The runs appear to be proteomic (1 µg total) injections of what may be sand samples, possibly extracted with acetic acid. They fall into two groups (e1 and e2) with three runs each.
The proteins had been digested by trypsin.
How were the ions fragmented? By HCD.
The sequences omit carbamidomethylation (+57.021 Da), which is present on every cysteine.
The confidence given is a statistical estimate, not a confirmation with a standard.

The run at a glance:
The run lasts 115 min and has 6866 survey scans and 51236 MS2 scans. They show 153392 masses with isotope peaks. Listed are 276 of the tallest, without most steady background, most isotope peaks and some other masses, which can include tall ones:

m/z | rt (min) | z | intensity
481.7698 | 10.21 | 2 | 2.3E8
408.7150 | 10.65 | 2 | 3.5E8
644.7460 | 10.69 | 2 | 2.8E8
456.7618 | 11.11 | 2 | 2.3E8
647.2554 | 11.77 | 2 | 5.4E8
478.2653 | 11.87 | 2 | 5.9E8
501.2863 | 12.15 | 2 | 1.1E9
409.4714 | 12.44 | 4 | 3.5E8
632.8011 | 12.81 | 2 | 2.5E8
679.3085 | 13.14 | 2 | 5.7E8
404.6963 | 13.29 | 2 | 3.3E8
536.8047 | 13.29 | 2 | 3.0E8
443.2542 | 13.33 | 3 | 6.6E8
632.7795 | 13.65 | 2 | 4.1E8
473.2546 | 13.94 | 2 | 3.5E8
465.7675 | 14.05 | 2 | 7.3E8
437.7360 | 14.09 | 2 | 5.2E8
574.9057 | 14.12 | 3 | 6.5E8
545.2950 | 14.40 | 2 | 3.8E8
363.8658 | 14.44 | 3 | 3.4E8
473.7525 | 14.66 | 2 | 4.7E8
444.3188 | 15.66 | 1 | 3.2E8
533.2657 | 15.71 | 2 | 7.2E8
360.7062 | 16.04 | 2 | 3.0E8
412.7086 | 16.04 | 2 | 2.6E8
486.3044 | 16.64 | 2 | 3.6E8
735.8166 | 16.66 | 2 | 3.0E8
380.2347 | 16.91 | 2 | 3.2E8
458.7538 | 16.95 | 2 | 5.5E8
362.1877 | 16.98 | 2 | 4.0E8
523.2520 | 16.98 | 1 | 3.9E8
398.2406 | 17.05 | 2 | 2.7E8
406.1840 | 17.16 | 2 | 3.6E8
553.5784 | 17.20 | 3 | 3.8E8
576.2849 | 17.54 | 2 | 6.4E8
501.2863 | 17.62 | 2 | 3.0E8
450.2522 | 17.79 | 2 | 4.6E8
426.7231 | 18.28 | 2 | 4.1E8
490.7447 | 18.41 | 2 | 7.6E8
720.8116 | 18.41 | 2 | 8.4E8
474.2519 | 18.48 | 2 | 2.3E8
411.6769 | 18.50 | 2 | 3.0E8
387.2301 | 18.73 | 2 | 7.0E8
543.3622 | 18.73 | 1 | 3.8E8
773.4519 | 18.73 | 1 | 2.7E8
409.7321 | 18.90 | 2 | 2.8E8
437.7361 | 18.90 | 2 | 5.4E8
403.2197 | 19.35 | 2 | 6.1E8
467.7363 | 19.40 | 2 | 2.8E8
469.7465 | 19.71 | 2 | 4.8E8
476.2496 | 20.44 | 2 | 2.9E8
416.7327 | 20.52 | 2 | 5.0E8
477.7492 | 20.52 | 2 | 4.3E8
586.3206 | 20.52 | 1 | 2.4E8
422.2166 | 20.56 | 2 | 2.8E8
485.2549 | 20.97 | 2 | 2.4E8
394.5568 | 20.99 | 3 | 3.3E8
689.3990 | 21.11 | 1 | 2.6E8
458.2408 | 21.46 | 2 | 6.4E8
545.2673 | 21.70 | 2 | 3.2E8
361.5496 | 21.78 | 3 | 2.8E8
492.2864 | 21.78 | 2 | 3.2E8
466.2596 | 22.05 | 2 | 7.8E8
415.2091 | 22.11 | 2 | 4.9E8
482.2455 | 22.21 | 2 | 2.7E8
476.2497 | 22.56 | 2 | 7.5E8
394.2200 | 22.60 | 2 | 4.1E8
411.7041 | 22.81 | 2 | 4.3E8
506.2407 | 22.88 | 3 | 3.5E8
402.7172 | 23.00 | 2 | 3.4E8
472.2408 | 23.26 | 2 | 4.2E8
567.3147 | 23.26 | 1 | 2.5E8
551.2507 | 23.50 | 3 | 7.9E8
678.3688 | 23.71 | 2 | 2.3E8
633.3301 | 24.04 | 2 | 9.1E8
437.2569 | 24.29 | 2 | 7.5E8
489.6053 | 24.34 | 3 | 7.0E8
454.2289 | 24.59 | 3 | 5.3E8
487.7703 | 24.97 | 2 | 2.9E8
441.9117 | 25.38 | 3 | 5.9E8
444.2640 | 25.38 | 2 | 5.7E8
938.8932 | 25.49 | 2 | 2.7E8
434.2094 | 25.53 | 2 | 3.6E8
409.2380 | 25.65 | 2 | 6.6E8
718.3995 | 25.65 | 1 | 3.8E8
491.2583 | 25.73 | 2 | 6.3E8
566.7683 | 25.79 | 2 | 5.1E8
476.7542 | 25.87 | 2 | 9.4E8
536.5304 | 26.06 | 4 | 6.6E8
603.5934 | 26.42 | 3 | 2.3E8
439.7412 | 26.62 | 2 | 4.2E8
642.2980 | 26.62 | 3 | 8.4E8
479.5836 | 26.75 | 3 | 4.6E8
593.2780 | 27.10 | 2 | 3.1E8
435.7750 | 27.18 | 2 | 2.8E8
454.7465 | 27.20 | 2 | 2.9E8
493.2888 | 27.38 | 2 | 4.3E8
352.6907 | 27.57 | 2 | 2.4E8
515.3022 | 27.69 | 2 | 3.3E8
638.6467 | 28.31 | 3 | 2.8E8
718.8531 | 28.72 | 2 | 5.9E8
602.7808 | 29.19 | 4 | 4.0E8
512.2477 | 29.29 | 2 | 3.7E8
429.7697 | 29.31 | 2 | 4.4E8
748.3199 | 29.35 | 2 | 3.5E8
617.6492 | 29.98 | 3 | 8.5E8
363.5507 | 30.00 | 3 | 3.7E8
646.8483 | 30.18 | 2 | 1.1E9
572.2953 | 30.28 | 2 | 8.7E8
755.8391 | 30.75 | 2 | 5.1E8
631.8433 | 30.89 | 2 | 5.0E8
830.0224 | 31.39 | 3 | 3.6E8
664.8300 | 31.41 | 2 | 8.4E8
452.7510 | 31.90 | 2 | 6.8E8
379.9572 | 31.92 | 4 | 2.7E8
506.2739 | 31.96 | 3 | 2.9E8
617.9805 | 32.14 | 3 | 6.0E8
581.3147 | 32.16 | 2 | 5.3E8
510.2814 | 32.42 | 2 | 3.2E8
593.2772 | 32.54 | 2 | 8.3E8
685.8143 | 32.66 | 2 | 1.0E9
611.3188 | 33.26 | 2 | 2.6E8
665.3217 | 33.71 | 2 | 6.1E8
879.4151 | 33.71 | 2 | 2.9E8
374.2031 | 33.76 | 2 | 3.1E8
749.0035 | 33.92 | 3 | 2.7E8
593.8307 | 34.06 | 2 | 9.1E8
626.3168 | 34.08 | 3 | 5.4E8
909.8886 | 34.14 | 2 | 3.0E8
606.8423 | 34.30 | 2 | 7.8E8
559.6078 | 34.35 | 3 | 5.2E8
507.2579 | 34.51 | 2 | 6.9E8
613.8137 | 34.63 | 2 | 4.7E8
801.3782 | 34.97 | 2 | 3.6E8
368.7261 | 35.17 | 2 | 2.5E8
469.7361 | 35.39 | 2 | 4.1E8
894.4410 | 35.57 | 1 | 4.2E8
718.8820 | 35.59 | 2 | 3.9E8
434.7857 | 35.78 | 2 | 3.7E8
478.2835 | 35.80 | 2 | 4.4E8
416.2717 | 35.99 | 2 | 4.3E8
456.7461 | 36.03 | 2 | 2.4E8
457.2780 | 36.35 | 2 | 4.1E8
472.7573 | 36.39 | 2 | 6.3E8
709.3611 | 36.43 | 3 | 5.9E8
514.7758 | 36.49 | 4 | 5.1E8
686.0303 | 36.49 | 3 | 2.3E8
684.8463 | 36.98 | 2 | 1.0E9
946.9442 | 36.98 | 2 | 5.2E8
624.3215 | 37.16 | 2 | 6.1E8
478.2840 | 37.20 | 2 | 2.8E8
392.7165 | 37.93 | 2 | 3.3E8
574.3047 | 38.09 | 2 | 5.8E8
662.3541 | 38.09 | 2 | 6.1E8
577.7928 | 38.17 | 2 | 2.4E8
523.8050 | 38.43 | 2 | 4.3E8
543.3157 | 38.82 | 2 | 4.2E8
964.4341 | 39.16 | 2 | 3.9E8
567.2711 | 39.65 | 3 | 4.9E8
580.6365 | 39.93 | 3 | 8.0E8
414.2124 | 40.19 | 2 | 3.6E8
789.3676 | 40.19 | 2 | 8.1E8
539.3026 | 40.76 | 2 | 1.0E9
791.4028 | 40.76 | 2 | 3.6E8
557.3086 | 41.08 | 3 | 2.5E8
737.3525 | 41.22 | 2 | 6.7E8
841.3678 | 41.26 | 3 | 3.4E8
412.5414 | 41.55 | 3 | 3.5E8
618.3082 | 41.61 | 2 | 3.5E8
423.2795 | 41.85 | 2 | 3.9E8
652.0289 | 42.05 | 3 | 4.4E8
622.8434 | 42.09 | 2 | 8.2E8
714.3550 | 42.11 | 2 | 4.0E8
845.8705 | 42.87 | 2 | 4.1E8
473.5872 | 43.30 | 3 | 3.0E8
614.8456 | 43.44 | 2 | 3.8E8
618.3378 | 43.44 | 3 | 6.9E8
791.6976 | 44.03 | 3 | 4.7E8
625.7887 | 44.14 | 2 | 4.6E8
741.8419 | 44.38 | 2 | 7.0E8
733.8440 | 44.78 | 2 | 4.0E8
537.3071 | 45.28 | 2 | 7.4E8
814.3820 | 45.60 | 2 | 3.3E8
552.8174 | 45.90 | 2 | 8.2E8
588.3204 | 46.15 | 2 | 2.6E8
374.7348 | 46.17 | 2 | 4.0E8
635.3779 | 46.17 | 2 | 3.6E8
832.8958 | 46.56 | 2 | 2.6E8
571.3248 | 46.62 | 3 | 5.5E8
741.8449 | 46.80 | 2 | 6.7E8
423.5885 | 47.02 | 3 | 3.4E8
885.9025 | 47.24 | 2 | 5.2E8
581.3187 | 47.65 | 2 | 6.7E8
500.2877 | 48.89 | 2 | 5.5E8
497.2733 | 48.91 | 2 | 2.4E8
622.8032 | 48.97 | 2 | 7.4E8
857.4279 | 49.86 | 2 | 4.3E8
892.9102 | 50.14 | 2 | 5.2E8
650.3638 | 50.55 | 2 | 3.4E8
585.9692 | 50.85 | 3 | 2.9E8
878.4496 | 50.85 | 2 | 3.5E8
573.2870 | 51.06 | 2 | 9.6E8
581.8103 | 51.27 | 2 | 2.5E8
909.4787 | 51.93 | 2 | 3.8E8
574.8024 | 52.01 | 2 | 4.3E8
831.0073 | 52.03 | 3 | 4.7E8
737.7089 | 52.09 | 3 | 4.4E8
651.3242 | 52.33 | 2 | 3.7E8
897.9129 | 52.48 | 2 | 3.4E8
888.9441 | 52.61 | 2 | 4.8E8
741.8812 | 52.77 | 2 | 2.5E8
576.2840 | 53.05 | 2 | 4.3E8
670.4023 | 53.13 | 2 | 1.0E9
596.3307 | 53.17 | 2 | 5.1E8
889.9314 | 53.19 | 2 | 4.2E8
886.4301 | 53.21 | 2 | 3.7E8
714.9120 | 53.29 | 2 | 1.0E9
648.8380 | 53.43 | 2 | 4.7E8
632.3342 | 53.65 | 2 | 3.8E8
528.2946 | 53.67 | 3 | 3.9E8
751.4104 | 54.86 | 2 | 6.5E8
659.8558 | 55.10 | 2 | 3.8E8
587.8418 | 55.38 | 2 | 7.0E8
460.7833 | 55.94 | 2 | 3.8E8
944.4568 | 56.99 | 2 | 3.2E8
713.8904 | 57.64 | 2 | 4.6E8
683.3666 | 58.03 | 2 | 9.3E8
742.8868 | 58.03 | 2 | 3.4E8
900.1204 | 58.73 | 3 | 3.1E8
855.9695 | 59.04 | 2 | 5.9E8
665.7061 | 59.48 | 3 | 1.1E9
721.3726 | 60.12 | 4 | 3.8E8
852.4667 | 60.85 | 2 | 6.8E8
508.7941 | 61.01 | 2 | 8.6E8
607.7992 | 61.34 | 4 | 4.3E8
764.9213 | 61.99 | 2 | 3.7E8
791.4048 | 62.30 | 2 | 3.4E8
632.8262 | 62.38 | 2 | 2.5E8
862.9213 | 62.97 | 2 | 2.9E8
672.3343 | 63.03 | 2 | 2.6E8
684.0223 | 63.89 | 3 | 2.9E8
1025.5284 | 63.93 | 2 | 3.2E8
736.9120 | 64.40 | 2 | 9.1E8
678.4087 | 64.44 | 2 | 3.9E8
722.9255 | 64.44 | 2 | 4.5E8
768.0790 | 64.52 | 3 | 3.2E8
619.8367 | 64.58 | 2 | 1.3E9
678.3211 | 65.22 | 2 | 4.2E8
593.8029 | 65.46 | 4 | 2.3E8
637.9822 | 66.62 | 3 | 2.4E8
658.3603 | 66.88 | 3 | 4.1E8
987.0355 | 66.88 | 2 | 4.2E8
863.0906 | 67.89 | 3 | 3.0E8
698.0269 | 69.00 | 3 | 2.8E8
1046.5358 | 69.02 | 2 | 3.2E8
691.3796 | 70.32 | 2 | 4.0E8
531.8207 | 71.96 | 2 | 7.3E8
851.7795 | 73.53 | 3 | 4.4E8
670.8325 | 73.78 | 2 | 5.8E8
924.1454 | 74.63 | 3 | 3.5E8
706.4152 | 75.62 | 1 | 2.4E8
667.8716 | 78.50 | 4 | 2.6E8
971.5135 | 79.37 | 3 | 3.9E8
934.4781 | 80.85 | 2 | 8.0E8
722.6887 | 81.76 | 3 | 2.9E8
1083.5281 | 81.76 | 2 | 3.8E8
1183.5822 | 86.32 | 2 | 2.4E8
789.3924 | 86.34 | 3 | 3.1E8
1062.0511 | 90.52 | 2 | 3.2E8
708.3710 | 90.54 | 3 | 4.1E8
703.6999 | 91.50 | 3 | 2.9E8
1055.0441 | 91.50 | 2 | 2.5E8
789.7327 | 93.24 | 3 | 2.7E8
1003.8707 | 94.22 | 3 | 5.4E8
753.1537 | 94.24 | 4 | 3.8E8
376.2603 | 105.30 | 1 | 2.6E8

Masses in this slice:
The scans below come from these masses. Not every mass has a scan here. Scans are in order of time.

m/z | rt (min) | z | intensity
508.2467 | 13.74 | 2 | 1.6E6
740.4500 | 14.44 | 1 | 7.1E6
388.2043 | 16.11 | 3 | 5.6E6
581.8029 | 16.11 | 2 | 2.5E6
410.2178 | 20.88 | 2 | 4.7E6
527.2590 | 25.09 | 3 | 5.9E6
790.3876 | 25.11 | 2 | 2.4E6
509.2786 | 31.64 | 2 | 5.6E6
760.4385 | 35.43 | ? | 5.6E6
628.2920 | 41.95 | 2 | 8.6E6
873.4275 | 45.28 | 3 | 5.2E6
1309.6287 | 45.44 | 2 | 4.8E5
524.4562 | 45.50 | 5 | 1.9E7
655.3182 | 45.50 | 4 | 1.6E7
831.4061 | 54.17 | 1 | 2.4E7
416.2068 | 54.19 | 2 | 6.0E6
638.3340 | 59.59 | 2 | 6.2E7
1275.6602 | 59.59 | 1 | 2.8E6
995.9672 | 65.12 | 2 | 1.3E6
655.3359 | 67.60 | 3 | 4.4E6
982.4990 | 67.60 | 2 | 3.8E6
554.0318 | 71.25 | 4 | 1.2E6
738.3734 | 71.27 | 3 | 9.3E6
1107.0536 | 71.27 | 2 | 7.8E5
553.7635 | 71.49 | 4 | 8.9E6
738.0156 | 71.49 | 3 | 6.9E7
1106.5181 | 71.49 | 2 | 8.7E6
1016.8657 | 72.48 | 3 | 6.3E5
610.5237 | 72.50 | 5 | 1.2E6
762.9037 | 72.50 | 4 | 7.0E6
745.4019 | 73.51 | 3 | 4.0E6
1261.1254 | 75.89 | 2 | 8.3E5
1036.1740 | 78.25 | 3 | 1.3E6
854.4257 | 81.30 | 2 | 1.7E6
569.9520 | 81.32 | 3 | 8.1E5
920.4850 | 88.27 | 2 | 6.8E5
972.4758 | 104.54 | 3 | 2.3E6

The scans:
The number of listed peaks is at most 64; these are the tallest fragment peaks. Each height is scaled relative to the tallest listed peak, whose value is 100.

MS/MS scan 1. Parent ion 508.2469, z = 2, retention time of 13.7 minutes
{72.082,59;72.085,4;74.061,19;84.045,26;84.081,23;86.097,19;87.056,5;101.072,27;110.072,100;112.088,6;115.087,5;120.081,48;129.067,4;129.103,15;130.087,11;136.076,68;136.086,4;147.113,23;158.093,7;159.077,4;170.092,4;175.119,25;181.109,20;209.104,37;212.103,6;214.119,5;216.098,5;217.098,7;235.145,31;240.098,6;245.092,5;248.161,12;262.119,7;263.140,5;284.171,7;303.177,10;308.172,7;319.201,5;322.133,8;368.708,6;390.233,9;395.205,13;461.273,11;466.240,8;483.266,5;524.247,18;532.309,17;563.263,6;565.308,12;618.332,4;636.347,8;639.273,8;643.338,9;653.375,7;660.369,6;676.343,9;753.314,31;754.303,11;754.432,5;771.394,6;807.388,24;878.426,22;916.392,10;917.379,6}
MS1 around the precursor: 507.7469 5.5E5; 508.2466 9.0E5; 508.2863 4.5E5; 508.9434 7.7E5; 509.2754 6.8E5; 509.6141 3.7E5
Ion assignments: 175.119 y1, 303.177 y2, 563.263 y4, 676.343 y5, 807.388 y6, 878.426 y7, 209.104 b2, 158.093 y1-NH3, 322.133 b3-H2O, 181.109 a2, 84.045 Imm-E-H2O, 86.097 Imm-L/I, 101.072 Imm-Q, 110.072 Imm-H, 112.088 Imm-R-NH3
Suggested sequence: HAMLMEQR (99%)
Likely also present: GIHTGVATQQAAAATK (3+), giving 147.113 y1, 248.161 y2, 308.172 b3, 319.201 y3, 390.233 y4, 461.273 y5, 466.240 b5, 532.309 y6, 565.308 b6, 636.347 b7, 660.369 y7

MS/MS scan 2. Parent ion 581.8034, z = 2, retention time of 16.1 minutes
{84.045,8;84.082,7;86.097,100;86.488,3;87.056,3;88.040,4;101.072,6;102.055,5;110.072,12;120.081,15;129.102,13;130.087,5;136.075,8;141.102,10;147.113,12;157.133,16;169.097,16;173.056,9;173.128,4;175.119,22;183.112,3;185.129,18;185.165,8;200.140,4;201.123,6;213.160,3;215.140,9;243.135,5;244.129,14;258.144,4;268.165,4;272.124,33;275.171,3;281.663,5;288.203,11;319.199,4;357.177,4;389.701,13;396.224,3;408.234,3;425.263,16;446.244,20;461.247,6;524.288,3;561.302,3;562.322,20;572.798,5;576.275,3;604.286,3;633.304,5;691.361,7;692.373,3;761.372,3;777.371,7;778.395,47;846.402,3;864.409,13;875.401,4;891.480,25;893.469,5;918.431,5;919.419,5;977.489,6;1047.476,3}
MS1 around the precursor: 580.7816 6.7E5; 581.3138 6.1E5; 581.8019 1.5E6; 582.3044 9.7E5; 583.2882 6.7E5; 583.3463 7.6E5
Ion assignments: 175.119 y1, 288.203 y2, 425.263 y3, 562.322 y4, 691.361 y5, 778.395 y6, 389.701 y6 2+, 891.480 y7, 446.244 y7 2+, 524.288 y9 2+, 173.056 b2, 272.124 b3, 875.401 b8, 408.234 y3-NH3, 761.372 y6-NH3, 88.040 a1, 244.129 a3, 572.798 p-H2O 2+, 173.128 internal-LS-CO, 183.112 internal-LS-H2O, 185.165 internal-VL-CO, 201.123 internal-LS, 213.160 internal-VL, 84.045 Imm-E-H2O, 86.097 Imm-L/I, 102.055 Imm-E, 110.072 Imm-H
Suggested sequence: DGVLSEHHIR (99%)

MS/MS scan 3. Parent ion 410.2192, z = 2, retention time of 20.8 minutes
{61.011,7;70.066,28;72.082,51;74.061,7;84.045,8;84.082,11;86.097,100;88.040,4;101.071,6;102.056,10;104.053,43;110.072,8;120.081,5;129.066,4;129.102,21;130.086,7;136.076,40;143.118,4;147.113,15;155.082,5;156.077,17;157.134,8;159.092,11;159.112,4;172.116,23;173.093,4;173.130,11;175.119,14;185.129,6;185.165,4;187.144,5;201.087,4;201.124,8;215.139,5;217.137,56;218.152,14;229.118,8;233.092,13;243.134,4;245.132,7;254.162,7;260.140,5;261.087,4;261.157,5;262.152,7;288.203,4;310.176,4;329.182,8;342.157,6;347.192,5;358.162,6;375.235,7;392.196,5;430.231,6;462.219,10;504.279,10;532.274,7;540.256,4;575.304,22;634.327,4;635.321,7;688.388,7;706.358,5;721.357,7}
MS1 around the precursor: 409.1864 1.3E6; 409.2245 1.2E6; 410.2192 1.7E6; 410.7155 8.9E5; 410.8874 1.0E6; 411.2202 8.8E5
Ion assignments: 147.113 y1, 218.152 y2, 347.192 y3, 462.219 y4, 575.304 y5, 688.388 y6, 245.132 b2, 129.102 y1-H2O, 130.086 y1-NH3, 201.124 y2-NH3, 329.182 y3-H2O, 217.137 a2, 358.162 internal-IDE, 84.045 Imm-E-H2O, 84.082 Imm-K-NH3, 86.097 Imm-L/I, 88.040 Imm-D, 102.056 Imm-E, 104.053 Imm-M
Suggested sequence: MIIDEAK (99%)

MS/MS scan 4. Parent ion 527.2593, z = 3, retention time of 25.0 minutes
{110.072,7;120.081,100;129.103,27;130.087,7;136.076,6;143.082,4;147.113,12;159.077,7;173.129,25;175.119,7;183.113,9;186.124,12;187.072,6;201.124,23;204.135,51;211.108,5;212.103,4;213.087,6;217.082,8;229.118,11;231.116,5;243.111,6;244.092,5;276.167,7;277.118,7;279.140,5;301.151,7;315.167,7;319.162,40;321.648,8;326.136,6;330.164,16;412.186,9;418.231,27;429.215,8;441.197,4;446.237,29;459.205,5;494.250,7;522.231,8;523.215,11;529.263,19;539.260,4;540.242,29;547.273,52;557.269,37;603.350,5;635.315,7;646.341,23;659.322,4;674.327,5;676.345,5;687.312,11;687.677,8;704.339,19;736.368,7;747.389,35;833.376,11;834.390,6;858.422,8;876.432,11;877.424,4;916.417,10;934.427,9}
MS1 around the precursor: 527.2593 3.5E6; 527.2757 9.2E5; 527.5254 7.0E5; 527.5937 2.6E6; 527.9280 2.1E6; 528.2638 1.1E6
Ion assignments: 147.113 y1, 204.135 y2, 319.162 y3, 418.231 y4, 547.273 y5, 646.341 y6, 747.389 y7, 876.432 y8, 186.124 b2, 315.167 b3, 557.269 b5, 279.140 b5 2+, 704.339 b6, 833.376 b7, 934.427 b8, 129.103 y1-H2O, 130.087 y1-NH3, 301.151 y3-H2O, 529.263 y5-H2O, 858.422 y8-H2O, 412.186 b4-NH3, 539.260 b5-H2O, 540.242 b5-NH3, 687.312 b6-NH3, 916.417 b8-H2O, 459.205 b8-NH3 2+, 676.345 a6, 159.077 internal-GE-CO, 173.129 internal-TV-CO, 183.113 internal-TV-H2O, 187.072 internal-GE, 201.124 internal-TV, 211.108 internal-VE-H2O, 229.118 internal-VE, 243.111 internal-NQ, 244.092 internal-EN, 277.118 internal-FE, 330.164 internal-ETV, 120.081 Imm-F
Suggested sequence: KGENQFETVEVDGK (99%)

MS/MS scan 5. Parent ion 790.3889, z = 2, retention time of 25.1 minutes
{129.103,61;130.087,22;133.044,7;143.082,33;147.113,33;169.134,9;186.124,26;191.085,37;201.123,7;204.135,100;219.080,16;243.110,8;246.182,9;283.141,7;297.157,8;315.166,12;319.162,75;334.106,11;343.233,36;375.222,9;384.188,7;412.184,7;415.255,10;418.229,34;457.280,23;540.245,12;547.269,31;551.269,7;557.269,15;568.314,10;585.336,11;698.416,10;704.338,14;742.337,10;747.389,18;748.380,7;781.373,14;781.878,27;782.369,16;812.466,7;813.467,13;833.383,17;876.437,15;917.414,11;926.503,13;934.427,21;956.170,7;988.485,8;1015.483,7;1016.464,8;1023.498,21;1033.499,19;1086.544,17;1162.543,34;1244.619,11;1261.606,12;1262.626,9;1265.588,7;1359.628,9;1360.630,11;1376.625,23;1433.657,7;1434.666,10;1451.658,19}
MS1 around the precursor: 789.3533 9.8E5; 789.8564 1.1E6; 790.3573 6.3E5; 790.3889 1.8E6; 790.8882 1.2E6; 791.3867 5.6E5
Same neutral mass as scan 4, in a different charge state and at about the same time. Shared peaks include that scan's b8, y1, y2, y3, y4, y5, y7 and y8.
Ion assignments: 147.113 y1, 204.135 y2, 319.162 y3, 418.229 y4, 547.269 y5, 747.389 y7, 876.437 y8, 1023.498 y9, 1265.588 y11, 1451.658 y13, 186.124 b2, 315.166 b3, 557.269 b5, 704.338 b6, 833.383 b7, 934.427 b8, 1033.499 b9, 1162.543 b10, 1261.606 b11, 1376.625 b12, 1433.657 b13, 129.103 y1-H2O, 130.087 y1-NH3, 297.157 b3-H2O, 412.184 b4-NH3, 540.245 b5-NH3, 1015.483 b9-H2O, 1016.464 b9-NH3, 781.373 p-H2O 2+, 781.878 p-NH3 2+, 201.123 internal-TV, 243.110 internal-NQ, 1434.666 b13 isotope
Suggested sequence: KGENQFETVEVDGK (99%)

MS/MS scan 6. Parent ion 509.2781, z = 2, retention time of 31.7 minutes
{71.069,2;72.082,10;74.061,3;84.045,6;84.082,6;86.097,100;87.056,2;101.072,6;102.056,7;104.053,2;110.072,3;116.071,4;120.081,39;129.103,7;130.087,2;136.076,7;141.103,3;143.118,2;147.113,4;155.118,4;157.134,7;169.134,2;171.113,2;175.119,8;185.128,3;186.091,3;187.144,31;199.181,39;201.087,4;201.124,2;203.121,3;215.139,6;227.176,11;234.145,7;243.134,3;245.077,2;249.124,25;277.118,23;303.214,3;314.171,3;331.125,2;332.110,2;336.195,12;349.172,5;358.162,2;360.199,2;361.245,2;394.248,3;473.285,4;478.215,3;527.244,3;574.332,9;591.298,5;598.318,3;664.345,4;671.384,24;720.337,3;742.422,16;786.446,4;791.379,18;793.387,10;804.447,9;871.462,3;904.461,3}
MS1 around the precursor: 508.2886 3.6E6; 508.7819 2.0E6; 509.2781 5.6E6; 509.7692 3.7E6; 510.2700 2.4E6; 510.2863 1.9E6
Ion assignments: 147.113 y1, 234.145 y2, 349.172 y3, 478.215 y4, 591.298 y5, 720.337 y6, 791.379 y7, 904.461 y8, 227.176 b2, 129.103 y1-H2O, 130.087 y1-NH3, 199.181 a2, 314.171 internal-LAE, 332.110 internal-EDS, 358.162 internal-LED, 84.045 Imm-E-H2O, 84.082 Imm-K-NH3, 86.097 Imm-L/I, 102.056 Imm-E
Suggested sequence: LLAELEDSK (99%)

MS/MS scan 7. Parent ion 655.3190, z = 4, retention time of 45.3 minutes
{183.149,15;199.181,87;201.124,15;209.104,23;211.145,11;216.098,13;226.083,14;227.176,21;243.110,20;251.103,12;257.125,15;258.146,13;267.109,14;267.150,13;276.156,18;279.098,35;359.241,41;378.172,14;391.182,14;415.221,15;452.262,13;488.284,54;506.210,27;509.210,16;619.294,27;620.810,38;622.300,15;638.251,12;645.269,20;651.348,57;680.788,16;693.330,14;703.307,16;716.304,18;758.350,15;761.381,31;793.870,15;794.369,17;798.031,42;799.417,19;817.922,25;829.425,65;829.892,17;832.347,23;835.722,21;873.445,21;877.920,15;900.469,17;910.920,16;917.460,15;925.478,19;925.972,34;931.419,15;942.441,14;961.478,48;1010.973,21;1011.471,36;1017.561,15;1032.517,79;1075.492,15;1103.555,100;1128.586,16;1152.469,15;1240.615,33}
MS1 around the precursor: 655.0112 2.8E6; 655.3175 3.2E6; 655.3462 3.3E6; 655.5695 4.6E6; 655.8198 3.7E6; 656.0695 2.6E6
Ion assignments: 359.241 y3, 488.284 y4, 651.348 y5, 961.478 y7, 1032.517 y8, 1103.555 y9, 1240.615 y10, 620.810 y10 2+, 877.920 y14 2+, 942.441 y15 2+, 1010.973 y16 2+, 1075.492 y17 2+, 798.031 y19 3+, 835.722 y20 3+, 227.176 b2, 758.350 b12 2+, 793.870 b13 2+, 910.920 b15 2+, 199.181 a2, 209.104 internal-HA, 243.110 internal-NQ, 267.109 internal-EH, 509.210 internal-NQEH, 794.369 b13 2+ isotope, 1011.471 y16 2+ isotope
Suggested sequence: LLNQEHEFETHHAAYFYEAIR (99%)

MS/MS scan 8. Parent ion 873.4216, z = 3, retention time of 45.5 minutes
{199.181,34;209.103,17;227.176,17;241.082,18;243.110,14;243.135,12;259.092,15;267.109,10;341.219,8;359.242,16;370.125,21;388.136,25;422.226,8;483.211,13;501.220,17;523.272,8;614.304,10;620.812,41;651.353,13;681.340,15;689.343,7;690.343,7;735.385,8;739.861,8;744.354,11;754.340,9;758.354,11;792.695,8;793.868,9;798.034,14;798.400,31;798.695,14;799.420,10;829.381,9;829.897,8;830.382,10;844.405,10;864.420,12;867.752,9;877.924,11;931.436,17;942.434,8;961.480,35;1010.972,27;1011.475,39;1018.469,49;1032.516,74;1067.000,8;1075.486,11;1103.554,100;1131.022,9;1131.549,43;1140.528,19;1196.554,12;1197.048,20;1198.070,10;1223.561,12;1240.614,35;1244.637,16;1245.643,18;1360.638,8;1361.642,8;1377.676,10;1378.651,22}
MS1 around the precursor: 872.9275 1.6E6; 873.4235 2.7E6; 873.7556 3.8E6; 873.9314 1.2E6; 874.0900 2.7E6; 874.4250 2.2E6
The same neutral mass as scan 7, in a different charge state and at about the same time. Recurring here: that scan's y9, y10, y10 2+, y14 2+, y15 2+, y16 2+, y17 2+ and y19 3+.
Ion assignments: 359.242 y3, 651.353 y5, 798.400 y6, 961.480 y7, 1032.516 y8, 1103.554 y9, 1240.614 y10, 620.812 y10 2+, 1377.676 y11, 689.343 y11 2+, 739.861 y12 2+, 877.924 y14 2+, 942.434 y15 2+, 1010.972 y16 2+, 1075.486 y17 2+, 1196.554 y19 2+, 798.034 y19 3+, 227.176 b2, 341.219 b3, 735.385 b6, 864.420 b7, 1011.475 b8, 1140.528 b9, 1378.651 b11, 758.354 b12 2+, 793.868 b13 2+, 829.381 b14 2+, 1131.022 y18-NH3 2+, 1223.561 b10-H2O, 1360.638 b11-H2O, 199.181 a2, 867.752 p-NH3 3+, 209.103 internal-HA, 243.110 internal-NQ, 267.109 internal-EH, 1197.048 y19 2+ isotope, 1361.642 b11-H2O isotope
Suggested sequence: LLNQEHEFETHHAAYFYEAIR (99%)

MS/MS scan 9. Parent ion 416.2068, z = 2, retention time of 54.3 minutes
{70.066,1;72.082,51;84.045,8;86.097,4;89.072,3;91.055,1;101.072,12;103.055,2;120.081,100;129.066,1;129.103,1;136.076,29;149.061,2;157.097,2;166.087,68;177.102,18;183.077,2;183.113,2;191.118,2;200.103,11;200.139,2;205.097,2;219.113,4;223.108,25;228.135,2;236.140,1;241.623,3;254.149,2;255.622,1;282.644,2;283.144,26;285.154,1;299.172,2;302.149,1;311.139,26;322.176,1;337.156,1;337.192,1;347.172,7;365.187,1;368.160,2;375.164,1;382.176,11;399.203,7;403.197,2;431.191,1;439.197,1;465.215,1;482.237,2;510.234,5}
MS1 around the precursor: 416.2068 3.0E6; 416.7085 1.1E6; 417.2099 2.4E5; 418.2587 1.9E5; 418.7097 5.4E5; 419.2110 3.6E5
Ion assignments: 166.087 y1, 223.108 y2, 322.176 y3, 311.139 b2, 382.176 b3, 510.234 b4, 205.097 y2-H2O, 283.144 a2, 482.237 a4, 129.103 internal-VG-CO, 157.097 internal-VG, 191.118 internal-FA-CO, 200.103 internal-AQ, 200.139 internal-QV-CO, 219.113 internal-FA, 228.135 internal-QV, 285.154 internal-QVG, 299.172 internal-AQV, 347.172 internal-FAQ, 72.082 Imm-V, 84.045 Imm-Q-NH3, 101.072 Imm-Q, 120.081 Imm-F, 136.076 Imm-Y
Suggested sequence: YFAQVGF (90%)

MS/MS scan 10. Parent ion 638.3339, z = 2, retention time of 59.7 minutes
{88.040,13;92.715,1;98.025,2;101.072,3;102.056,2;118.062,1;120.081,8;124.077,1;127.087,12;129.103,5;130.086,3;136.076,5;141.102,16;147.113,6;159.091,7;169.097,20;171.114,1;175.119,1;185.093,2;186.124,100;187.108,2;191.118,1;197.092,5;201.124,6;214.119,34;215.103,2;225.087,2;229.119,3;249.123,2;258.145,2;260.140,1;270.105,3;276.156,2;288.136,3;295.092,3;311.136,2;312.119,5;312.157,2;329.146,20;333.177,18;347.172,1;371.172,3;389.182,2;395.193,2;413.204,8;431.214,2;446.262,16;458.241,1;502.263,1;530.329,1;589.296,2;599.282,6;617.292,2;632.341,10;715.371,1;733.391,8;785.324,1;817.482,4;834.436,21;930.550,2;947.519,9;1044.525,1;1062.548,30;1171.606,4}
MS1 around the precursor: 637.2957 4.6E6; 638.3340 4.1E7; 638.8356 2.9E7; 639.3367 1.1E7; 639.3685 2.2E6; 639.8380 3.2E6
Ion assignments: 147.113 y1, 276.156 y2, 333.177 y3, 446.262 y4, 632.341 y5, 733.391 y6, 834.436 y7, 947.519 y8, 1062.548 y9, 214.119 b2, 329.146 b3, 129.103 y1-H2O, 130.086 y1-NH3, 258.145 y2-H2O, 715.371 y6-H2O, 197.092 b2-NH3, 311.136 b3-H2O, 312.119 b3-NH3, 186.124 a2, 171.114 internal-LG, 187.108 internal-VD-CO, 201.124 internal-DI-CO, 215.103 internal-VD, 229.119 internal-DI, 260.140 internal-TW-CO, 288.136 internal-TW, 371.172 internal-TTW-H2O, 389.182 internal-TTW, 431.214 internal-DITT, 458.241 internal-TWLG, 502.263 internal-ITTW, 88.040 Imm-D, 102.056 Imm-E, 159.091 Imm-W
Suggested sequence: NVDITTWLGEK (99%)

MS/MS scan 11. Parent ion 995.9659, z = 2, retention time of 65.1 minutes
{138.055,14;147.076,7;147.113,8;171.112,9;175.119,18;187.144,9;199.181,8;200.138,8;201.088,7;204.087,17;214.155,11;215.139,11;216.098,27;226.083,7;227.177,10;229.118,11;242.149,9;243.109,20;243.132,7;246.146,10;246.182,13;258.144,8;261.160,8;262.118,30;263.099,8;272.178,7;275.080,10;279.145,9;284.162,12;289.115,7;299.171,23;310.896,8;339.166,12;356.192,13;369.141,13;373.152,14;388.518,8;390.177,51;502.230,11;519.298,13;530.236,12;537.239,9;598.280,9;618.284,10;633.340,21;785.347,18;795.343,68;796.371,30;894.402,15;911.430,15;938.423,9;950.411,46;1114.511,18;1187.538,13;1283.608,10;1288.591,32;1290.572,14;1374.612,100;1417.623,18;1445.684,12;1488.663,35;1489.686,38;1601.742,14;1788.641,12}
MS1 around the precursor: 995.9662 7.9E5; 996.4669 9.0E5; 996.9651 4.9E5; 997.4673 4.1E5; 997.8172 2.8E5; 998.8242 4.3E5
Ion assignments: 147.113 y1, 246.182 y2, 519.298 y4, 633.340 y5, 911.430 y7, 1187.538 y9, 1288.591 y10, 1417.623 y11, 1488.663 y12, 1601.742 y13, 262.118 b2, 390.177 b3, 894.402 y7-NH3, 373.152 b3-NH3, 356.192 internal-NQI
Suggested sequence: FNQIAETFEDYNCLVK (99%)

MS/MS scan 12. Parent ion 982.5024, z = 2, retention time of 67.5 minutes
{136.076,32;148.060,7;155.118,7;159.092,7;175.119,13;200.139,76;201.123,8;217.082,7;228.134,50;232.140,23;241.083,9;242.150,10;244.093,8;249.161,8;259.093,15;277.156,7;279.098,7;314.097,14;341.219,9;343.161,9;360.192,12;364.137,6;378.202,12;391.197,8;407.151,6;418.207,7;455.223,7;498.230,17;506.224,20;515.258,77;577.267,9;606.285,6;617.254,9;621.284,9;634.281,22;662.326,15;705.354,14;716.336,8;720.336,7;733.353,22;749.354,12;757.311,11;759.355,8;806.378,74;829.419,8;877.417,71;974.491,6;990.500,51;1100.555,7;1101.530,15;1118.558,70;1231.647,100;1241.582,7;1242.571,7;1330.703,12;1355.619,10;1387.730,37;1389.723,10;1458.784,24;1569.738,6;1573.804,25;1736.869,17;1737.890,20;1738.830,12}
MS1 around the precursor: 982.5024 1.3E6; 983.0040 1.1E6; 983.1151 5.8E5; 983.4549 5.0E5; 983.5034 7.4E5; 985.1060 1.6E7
Ion assignments: 175.119 y1, 232.140 y2, 418.207 y4, 515.258 y5, 662.326 y6, 749.354 y7, 806.378 y8, 877.417 y9, 990.500 y10, 1118.558 y11, 1231.647 y12, 1330.703 y13, 1387.730 y14, 1458.784 y15, 1573.804 y16, 1736.869 y17, 228.134 b2, 391.197 b3, 506.224 b4, 577.267 b5, 634.281 b6, 733.353 b7, 974.491 b9, 498.230 y5-NH3, 1100.555 y11-H2O, 1101.530 y11-NH3, 617.254 b6-NH3, 829.419 b8-NH3, 200.139 a2, 606.285 a6, 705.354 a7, 242.150 internal-IQ, 244.093 internal-DAG, 249.161 internal-IY-CO, 277.156 internal-IY, 279.098 internal-YD, 341.219 internal-VIQ, 343.161 internal-DAGV, 136.076 Imm-Y
Suggested sequence: NIYDAGVIQLAGSFPGEGR (99%)

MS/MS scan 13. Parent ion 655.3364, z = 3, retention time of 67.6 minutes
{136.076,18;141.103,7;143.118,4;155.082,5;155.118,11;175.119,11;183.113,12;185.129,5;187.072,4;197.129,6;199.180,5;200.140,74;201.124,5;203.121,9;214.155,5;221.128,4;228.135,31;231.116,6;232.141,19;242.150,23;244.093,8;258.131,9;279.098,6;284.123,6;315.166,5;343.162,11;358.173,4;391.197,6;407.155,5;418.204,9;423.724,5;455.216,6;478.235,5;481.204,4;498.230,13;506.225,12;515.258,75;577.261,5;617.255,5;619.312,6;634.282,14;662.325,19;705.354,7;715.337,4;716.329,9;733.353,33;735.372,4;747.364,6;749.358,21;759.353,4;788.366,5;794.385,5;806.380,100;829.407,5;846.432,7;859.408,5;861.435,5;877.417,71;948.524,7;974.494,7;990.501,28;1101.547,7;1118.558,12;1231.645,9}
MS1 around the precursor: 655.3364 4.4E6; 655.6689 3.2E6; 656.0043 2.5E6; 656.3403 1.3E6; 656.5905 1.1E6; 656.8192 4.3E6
Same neutral mass as scan 12, in a different charge state and at about the same time. Shared peaks include scan 12's y5, y6, y7, y8, y9, y10, y11 and y12.
Ion assignments: 175.119 y1, 232.141 y2, 418.204 y4, 515.258 y5, 258.131 y5 2+, 662.325 y6, 749.358 y7, 806.380 y8, 877.417 y9, 990.501 y10, 1118.558 y11, 1231.645 y12, 228.135 b2, 391.197 b3, 506.225 b4, 577.261 b5, 634.282 b6, 733.353 b7, 846.432 b8, 974.494 b9, 498.230 y5-NH3, 788.366 y8-H2O, 859.408 y9-H2O, 617.255 b6-NH3, 715.337 b7-H2O, 716.329 b7-NH3, 829.407 b8-NH3, 200.140 a2, 705.354 a7, 155.082 internal-PG, 185.129 internal-LA, 187.072 internal-DA, 214.155 internal-IQ-CO, 242.150 internal-IQ, 244.093 internal-DAG, 279.098 internal-YD, 284.123 internal-PGE, 343.162 internal-DAGV, 407.155 internal-YDAG, 136.076 Imm-Y
Suggested sequence: NIYDAGVIQLAGSFPGEGR (99%)

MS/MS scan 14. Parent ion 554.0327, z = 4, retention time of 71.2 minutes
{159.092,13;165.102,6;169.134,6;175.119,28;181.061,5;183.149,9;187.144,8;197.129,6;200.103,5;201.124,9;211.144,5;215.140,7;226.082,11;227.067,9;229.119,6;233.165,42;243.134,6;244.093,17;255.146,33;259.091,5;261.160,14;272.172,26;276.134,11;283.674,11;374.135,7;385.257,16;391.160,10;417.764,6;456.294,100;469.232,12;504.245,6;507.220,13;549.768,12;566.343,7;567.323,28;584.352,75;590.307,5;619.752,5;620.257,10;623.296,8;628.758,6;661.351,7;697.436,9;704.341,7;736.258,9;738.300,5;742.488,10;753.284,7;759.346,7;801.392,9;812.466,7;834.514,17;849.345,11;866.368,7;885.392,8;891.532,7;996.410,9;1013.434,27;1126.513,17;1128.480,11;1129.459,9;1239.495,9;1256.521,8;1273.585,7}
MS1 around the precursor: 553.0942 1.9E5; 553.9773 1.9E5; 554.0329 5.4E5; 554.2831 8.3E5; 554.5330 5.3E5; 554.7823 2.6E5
Ion assignments: 175.119 y1, 272.172 y2, 385.257 y3, 456.294 y4, 584.352 y5, 697.436 y6, 812.466 y7, 261.160 b2, 504.245 b4, 1013.434 b8, 507.220 b8 2+, 1126.513 b9, 1273.585 b10, 255.146 y2-NH3, 567.323 y5-NH3, 996.410 b8-NH3, 233.165 a2, 183.149 internal-LP-CO, 200.103 internal-QA, 201.124 internal-DL-CO, 211.144 internal-LP, 229.119 internal-DL, 244.093 internal-QD, 276.134 internal-FQ, 391.160 internal-FQD
Suggested sequence: LFQDEQHDLFQDLQALPR (99%)

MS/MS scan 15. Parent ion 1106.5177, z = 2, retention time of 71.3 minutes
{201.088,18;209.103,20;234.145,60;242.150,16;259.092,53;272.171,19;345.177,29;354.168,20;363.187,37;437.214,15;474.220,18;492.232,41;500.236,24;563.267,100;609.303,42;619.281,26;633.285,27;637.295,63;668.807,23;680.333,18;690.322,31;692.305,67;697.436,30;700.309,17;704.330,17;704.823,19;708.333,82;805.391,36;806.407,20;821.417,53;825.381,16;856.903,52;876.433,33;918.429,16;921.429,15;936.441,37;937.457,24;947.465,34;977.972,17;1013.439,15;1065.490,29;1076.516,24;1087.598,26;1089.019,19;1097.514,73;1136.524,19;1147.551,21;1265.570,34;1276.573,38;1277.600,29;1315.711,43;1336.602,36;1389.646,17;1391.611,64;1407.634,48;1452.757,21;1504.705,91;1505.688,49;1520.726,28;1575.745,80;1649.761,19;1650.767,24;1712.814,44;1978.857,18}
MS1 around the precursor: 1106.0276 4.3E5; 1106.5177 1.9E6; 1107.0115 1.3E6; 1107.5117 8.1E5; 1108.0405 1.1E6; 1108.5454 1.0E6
Ion assignments: 234.145 y2, 363.187 y3, 492.232 y4, 563.267 y5, 692.305 y6, 805.391 y7, 876.433 y8, 947.465 y9, 1076.516 y10, 1147.551 y11, 1276.573 y12, 1391.611 y13, 1504.705 y14, 1575.745 y15, 1712.814 y16, 856.903 y16 2+, 259.092 b2, 500.236 b4, 637.295 b5, 708.333 b6, 821.417 b7, 936.441 b8, 1065.490 b9, 1136.524 b10, 1265.570 b11, 633.285 b11 2+, 1336.602 b12, 668.807 b12 2+, 1407.634 b13, 704.330 b13 2+, 1520.726 b14, 1649.761 b15, 825.381 b15 2+, 1978.857 b18, 345.177 y3-H2O, 474.220 y4-H2O, 354.168 b3-H2O, 619.281 b5-H2O, 690.322 b6-H2O, 918.429 b8-H2O, 1389.646 b13-H2O, 609.303 a5, 680.333 a6, 1097.514 p-H2O 2+, 201.088 internal-EA, 209.103 internal-HA, 242.150 internal-LQ, 437.214 internal-HALD, 1650.767 b15 isotope
Suggested sequence: EELQHALDEAEAALEAEESK (99%)

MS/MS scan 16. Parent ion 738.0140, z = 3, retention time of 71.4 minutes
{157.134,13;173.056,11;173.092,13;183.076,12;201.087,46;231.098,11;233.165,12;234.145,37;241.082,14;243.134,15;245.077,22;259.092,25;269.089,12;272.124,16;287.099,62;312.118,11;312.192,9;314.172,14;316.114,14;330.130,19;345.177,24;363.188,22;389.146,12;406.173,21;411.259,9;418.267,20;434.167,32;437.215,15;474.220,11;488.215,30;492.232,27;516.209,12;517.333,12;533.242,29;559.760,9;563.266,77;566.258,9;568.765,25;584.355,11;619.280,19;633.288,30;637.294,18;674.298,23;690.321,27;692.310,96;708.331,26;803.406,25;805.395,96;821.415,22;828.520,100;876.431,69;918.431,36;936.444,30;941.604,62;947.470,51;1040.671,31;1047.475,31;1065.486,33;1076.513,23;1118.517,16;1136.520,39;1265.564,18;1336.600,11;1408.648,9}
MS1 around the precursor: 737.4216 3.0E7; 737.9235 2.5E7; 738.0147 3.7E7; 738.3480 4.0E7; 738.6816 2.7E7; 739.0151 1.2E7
The same neutral mass as scan 15, in a different charge state and at about the same time. Shared peaks include scan 15's y3, y4, y5, y6, y7, y8, y9 and y10.
Ion assignments: 234.145 y2, 363.188 y3, 492.232 y4, 563.266 y5, 692.310 y6, 805.395 y7, 876.431 y8, 947.470 y9, 1076.513 y10, 259.092 b2, 637.294 b5, 708.331 b6, 821.415 b7, 936.444 b8, 1065.486 b9, 533.242 b9 2+, 1136.520 b10, 568.765 b10 2+, 1265.564 b11, 633.288 b11 2+, 1336.600 b12, 345.177 y3-H2O, 173.092 y3-H2O 2+, 474.220 y4-H2O, 674.298 y6-H2O, 241.082 b2-H2O, 619.280 b5-H2O, 690.321 b6-H2O, 803.406 b7-H2O, 918.431 b8-H2O, 1047.475 b9-H2O, 1118.517 b10-H2O, 559.760 b10-H2O 2+, 231.098 a2, 183.076 internal-EA-H2O, 201.087 internal-EA, 243.134 internal-EL, 245.077 internal-DE, 272.124 internal-AEA, 312.118 internal-EAE-H2O, 314.172 internal-ALE, 316.114 internal-DEA, 330.130 internal-EAE, 437.215 internal-HALD
Suggested sequence: EELQHALDEAEAALEAEESK (99%)
Likely also present: DGNFVLPTIVTGLK (2+), giving 173.056 b2, 287.099 b3, 418.267 y4, 434.167 b4, 517.333 y5, 828.520 y8, 941.604 y9, 1040.671 y10

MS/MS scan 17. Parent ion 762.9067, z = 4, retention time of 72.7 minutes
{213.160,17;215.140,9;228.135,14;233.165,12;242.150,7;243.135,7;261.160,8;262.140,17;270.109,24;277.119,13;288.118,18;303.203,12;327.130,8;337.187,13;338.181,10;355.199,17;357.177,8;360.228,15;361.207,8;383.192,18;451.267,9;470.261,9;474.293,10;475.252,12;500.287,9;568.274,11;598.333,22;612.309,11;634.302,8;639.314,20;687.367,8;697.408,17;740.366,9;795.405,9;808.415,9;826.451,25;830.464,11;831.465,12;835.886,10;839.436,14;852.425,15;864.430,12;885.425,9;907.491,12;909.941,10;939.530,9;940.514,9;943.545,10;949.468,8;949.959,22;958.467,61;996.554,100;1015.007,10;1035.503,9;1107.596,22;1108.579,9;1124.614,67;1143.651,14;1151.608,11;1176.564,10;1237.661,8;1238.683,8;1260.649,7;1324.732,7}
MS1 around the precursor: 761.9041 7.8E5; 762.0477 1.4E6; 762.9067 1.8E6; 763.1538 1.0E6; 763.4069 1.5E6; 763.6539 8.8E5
Ion assignments: 303.203 y3, 475.252 y5, 612.309 y6, 740.366 y7, 839.436 y8, 1260.649 y12, 687.367 y13 2+, 795.405 y15 2+, 852.425 y16 2+, 909.941 y17 2+, 958.467 y18 2+, 639.314 y18 3+, 1015.007 y19 2+, 213.160 b2, 360.228 b3, 907.491 b8, 949.468 y18-H2O 2+, 949.959 y18-NH3 2+, 270.109 internal-ESA-H2O, 288.118 internal-ESA, 327.130 internal-PDN
Suggested sequence: IVFIFESALLPDNSELGNHLVQHGDGVK (90%)

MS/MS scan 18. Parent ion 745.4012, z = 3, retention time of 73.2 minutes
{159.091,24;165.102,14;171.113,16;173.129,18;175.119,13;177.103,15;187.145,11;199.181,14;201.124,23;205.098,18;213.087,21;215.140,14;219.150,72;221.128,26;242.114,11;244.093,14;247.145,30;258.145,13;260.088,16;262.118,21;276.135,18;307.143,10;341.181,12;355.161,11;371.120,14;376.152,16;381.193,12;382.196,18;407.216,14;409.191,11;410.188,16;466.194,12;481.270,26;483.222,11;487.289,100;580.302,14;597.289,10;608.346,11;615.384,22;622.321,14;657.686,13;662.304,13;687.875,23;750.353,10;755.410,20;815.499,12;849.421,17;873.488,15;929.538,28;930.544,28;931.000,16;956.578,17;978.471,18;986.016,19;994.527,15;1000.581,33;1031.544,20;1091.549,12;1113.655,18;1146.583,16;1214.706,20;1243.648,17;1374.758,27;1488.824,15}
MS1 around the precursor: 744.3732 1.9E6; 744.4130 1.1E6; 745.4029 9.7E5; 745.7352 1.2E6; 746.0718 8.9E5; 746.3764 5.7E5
Ion assignments: 487.289 y5, 615.384 y6, 815.499 y8, 929.538 y9, 1000.581 y10, 1113.655 y11, 1214.706 y12, 1374.758 y13, 687.875 y13 2+, 994.527 y19 2+, 247.145 b2, 986.016 b19-H2O 2+, 219.150 a2, 242.114 internal-PGS, 258.145 internal-GSL, 260.088 internal-DGS, 341.181 internal-PGSV, 930.544 y9 isotope
Suggested sequence: VFQDGSLLCTLANSLKPGSVK (90%)

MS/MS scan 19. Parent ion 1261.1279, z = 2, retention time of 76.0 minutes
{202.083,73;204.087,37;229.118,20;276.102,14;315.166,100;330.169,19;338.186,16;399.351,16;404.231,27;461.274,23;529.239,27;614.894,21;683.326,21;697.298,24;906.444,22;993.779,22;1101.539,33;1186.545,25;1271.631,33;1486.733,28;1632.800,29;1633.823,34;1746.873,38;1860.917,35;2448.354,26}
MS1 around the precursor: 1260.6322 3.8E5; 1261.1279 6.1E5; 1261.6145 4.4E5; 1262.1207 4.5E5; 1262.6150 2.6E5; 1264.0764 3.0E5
Ion assignments: 404.231 y3, 906.444 y8, 1632.800 y15, 1860.917 y17, 202.083 b2, 315.166 b3, 529.239 b5-H2O, 229.118 internal-ID, 330.169 internal-TID
Suggested sequence: SNLMTIDLFNTGIGHATQMAWAK picked at isotope +1 (90%)

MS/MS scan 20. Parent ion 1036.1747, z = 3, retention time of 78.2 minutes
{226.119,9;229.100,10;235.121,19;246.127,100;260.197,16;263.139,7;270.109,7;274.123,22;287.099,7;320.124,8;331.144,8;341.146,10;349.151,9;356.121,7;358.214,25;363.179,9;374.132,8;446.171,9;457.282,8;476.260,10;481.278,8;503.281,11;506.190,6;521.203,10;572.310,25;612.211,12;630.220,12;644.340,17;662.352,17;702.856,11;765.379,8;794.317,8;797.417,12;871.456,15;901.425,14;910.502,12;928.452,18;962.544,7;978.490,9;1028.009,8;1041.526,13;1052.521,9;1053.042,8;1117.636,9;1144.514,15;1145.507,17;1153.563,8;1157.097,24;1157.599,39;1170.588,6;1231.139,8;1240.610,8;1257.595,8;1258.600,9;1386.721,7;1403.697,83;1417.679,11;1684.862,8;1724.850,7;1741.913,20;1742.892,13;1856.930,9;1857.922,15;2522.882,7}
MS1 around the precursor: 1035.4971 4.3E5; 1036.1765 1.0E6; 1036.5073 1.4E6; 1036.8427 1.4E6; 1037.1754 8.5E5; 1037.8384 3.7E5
Ion assignments: 260.197 y2, 503.281 y4, 765.379 y6, 928.452 y7, 1041.526 y8, 1403.697 y11, 1684.862 y14, 1741.913 y15, 871.456 y15 2+, 1856.930 y16, 978.490 y17 2+, 1157.097 y20 2+, 274.123 b2, 331.144 b3, 446.171 b4, 794.317 b7, 1724.850 y15-NH3, 630.220 b6-NH3, 246.127 a2, 226.119 internal-GPA, 235.121 internal-PH, 270.109 internal-DGP, 287.099 internal-GDN, 341.146 internal-DGPA, 349.151 internal-NSF, 358.214 internal-FPL, 363.179 internal-PHQ, 374.132 internal-GDNS, 457.282 internal-PLFV, 476.260 internal-IPHQ, 506.190 internal-FDQD, 572.310 internal-PLFVD, 1157.599 y20 2+ isotope, 1857.922 y16 isotope
Suggested sequence: CIGDNSFPLFVDGPAIPHQIYFDQDIK (99%)

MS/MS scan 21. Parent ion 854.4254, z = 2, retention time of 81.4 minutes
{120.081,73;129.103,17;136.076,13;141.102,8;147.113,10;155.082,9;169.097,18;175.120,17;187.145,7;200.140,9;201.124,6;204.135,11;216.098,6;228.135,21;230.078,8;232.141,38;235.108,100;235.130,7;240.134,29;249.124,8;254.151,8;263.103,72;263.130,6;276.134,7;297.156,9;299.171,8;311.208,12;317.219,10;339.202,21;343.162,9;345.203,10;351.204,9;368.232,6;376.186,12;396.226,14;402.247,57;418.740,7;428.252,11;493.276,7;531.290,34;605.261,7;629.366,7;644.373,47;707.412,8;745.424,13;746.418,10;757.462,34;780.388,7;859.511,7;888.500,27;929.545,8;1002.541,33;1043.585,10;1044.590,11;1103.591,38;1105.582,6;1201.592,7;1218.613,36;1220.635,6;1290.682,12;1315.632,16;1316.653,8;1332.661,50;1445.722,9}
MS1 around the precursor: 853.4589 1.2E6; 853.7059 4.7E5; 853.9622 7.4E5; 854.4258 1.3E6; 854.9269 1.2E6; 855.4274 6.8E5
Ion assignments: 175.120 y1, 232.141 y2, 402.247 y4, 531.290 y5, 644.373 y6, 757.462 y7, 888.500 y8, 1002.541 y9, 1103.591 y10, 1218.613 y11, 1332.661 y12, 263.103 b2, 376.186 b3, 605.261 b5, 1201.592 y11-NH3, 1315.632 y12-NH3, 235.108 a2, 200.140 internal-LN-CO, 216.098 internal-TN, 228.135 internal-LN, 230.078 internal-ND, 343.162 internal-LND, 120.081 Imm-F
Suggested sequence: DFLNDTNMLLEGIGR (99%)

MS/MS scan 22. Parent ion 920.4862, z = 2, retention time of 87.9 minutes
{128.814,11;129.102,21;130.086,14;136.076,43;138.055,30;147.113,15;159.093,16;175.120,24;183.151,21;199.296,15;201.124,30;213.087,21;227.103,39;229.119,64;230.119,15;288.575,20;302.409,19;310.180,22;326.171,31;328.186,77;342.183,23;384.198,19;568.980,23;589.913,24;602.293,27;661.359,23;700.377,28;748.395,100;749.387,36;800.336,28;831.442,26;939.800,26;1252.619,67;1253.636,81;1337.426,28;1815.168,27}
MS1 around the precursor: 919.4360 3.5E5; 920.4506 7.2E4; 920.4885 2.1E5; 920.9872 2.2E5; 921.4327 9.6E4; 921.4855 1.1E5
Ion assignments: 147.113 y1, 748.395 y6, 1252.619 y10, 229.119 b2, 328.186 b3, 129.102 y1-H2O, 130.086 y1-NH3, 310.180 b3-H2O, 201.124 a2, 326.171 internal-PEV, 136.076 Imm-Y
Suggested sequence: EVVLFPMLYPEVFEK (85%); else something unlisted (15%)

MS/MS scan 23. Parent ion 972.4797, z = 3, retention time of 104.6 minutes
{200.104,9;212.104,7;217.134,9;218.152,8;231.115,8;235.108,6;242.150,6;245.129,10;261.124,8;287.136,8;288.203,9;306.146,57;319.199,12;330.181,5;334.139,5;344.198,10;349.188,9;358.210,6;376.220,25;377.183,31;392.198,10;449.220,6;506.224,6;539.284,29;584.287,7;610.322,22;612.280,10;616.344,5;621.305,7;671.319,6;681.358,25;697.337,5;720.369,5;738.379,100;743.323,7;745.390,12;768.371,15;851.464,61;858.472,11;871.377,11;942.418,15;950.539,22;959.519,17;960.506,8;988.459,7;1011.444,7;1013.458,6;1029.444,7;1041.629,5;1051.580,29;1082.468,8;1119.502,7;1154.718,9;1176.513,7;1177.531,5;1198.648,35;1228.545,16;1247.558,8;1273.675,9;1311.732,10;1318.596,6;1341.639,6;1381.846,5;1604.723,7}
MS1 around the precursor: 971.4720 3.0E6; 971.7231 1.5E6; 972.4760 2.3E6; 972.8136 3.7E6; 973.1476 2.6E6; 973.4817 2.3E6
Ion assignments: 218.152 y2, 319.199 y3, 376.220 y4, 539.284 y5, 610.322 y6, 681.358 y7, 738.379 y8, 851.464 y9, 950.539 y10, 1051.580 y11, 1198.648 y12, 1311.732 y13, 306.146 b3, 377.183 b4, 621.305 b6, 768.371 b7, 988.459 b9, 1119.502 b10, 1176.513 b11, 1247.558 b12, 1318.596 b13, 1604.723 b16, 358.210 y4-H2O, 720.369 y8-H2O, 349.188 a4, 200.104 internal-AQ, 217.134 internal-PF-CO, 235.108 internal-AY, 242.150 internal-QI, 245.129 internal-PF, 287.136 internal-SAQ, 392.198 internal-PFF, 449.220 internal-PFFG, 612.280 internal-PFFGY, 743.323 internal-PFFGYM
Suggested sequence: AAYAPFFGYMGAASAQIFTVLGAAYGTAK (90%)

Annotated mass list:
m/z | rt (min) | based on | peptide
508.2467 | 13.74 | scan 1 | HAMLMEQR
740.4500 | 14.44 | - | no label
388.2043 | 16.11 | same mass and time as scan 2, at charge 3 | DGVLSEHHIR
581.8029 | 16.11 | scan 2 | DGVLSEHHIR
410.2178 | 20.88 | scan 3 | MIIDEAK
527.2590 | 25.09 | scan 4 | KGENQFETVEVDGK
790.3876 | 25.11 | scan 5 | KGENQFETVEVDGK
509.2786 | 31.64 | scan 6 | LLAELEDSK
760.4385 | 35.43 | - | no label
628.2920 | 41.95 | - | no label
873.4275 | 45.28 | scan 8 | LLNQEHEFETHHAAYFYEAIR
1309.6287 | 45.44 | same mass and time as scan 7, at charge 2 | LLNQEHEFETHHAAYFYEAIR
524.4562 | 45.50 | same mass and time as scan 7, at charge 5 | LLNQEHEFETHHAAYFYEAIR
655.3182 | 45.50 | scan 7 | LLNQEHEFETHHAAYFYEAIR
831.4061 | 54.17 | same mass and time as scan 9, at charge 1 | YFAQVGF
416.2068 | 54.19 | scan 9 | YFAQVGF
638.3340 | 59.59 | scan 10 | NVDITTWLGEK
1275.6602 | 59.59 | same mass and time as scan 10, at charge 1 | NVDITTWLGEK
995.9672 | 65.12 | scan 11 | FNQIAETFEDYNCLVK
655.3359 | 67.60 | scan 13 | NIYDAGVIQLAGSFPGEGR
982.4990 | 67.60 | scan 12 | NIYDAGVIQLAGSFPGEGR
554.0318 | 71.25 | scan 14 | LFQDEQHDLFQDLQALPR
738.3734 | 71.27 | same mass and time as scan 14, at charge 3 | LFQDEQHDLFQDLQALPR
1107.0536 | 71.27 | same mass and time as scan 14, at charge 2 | LFQDEQHDLFQDLQALPR
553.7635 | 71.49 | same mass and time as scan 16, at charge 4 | EELQHALDEAEAALEAEESK
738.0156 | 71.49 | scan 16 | EELQHALDEAEAALEAEESK
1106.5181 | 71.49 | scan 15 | EELQHALDEAEAALEAEESK
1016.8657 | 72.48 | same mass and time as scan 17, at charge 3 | IVFIFESALLPDNSELGNHLVQHGDGVK
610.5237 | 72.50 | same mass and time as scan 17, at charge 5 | IVFIFESALLPDNSELGNHLVQHGDGVK
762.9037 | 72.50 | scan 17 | IVFIFESALLPDNSELGNHLVQHGDGVK
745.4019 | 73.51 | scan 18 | VFQDGSLLCTLANSLKPGSVK
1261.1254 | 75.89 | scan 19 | SNLMTIDLFNTGIGHATQMAWAK picked at isotope +1
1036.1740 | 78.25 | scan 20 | CIGDNSFPLFVDGPAIPHQIYFDQDIK
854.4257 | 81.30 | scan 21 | DFLNDTNMLLEGIGR
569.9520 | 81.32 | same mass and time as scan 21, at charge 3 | DFLNDTNMLLEGIGR
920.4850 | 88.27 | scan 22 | EVVLFPMLYPEVFEK
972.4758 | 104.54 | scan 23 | AAYAPFFGYMGAASAQIFTVLGAAYGTAK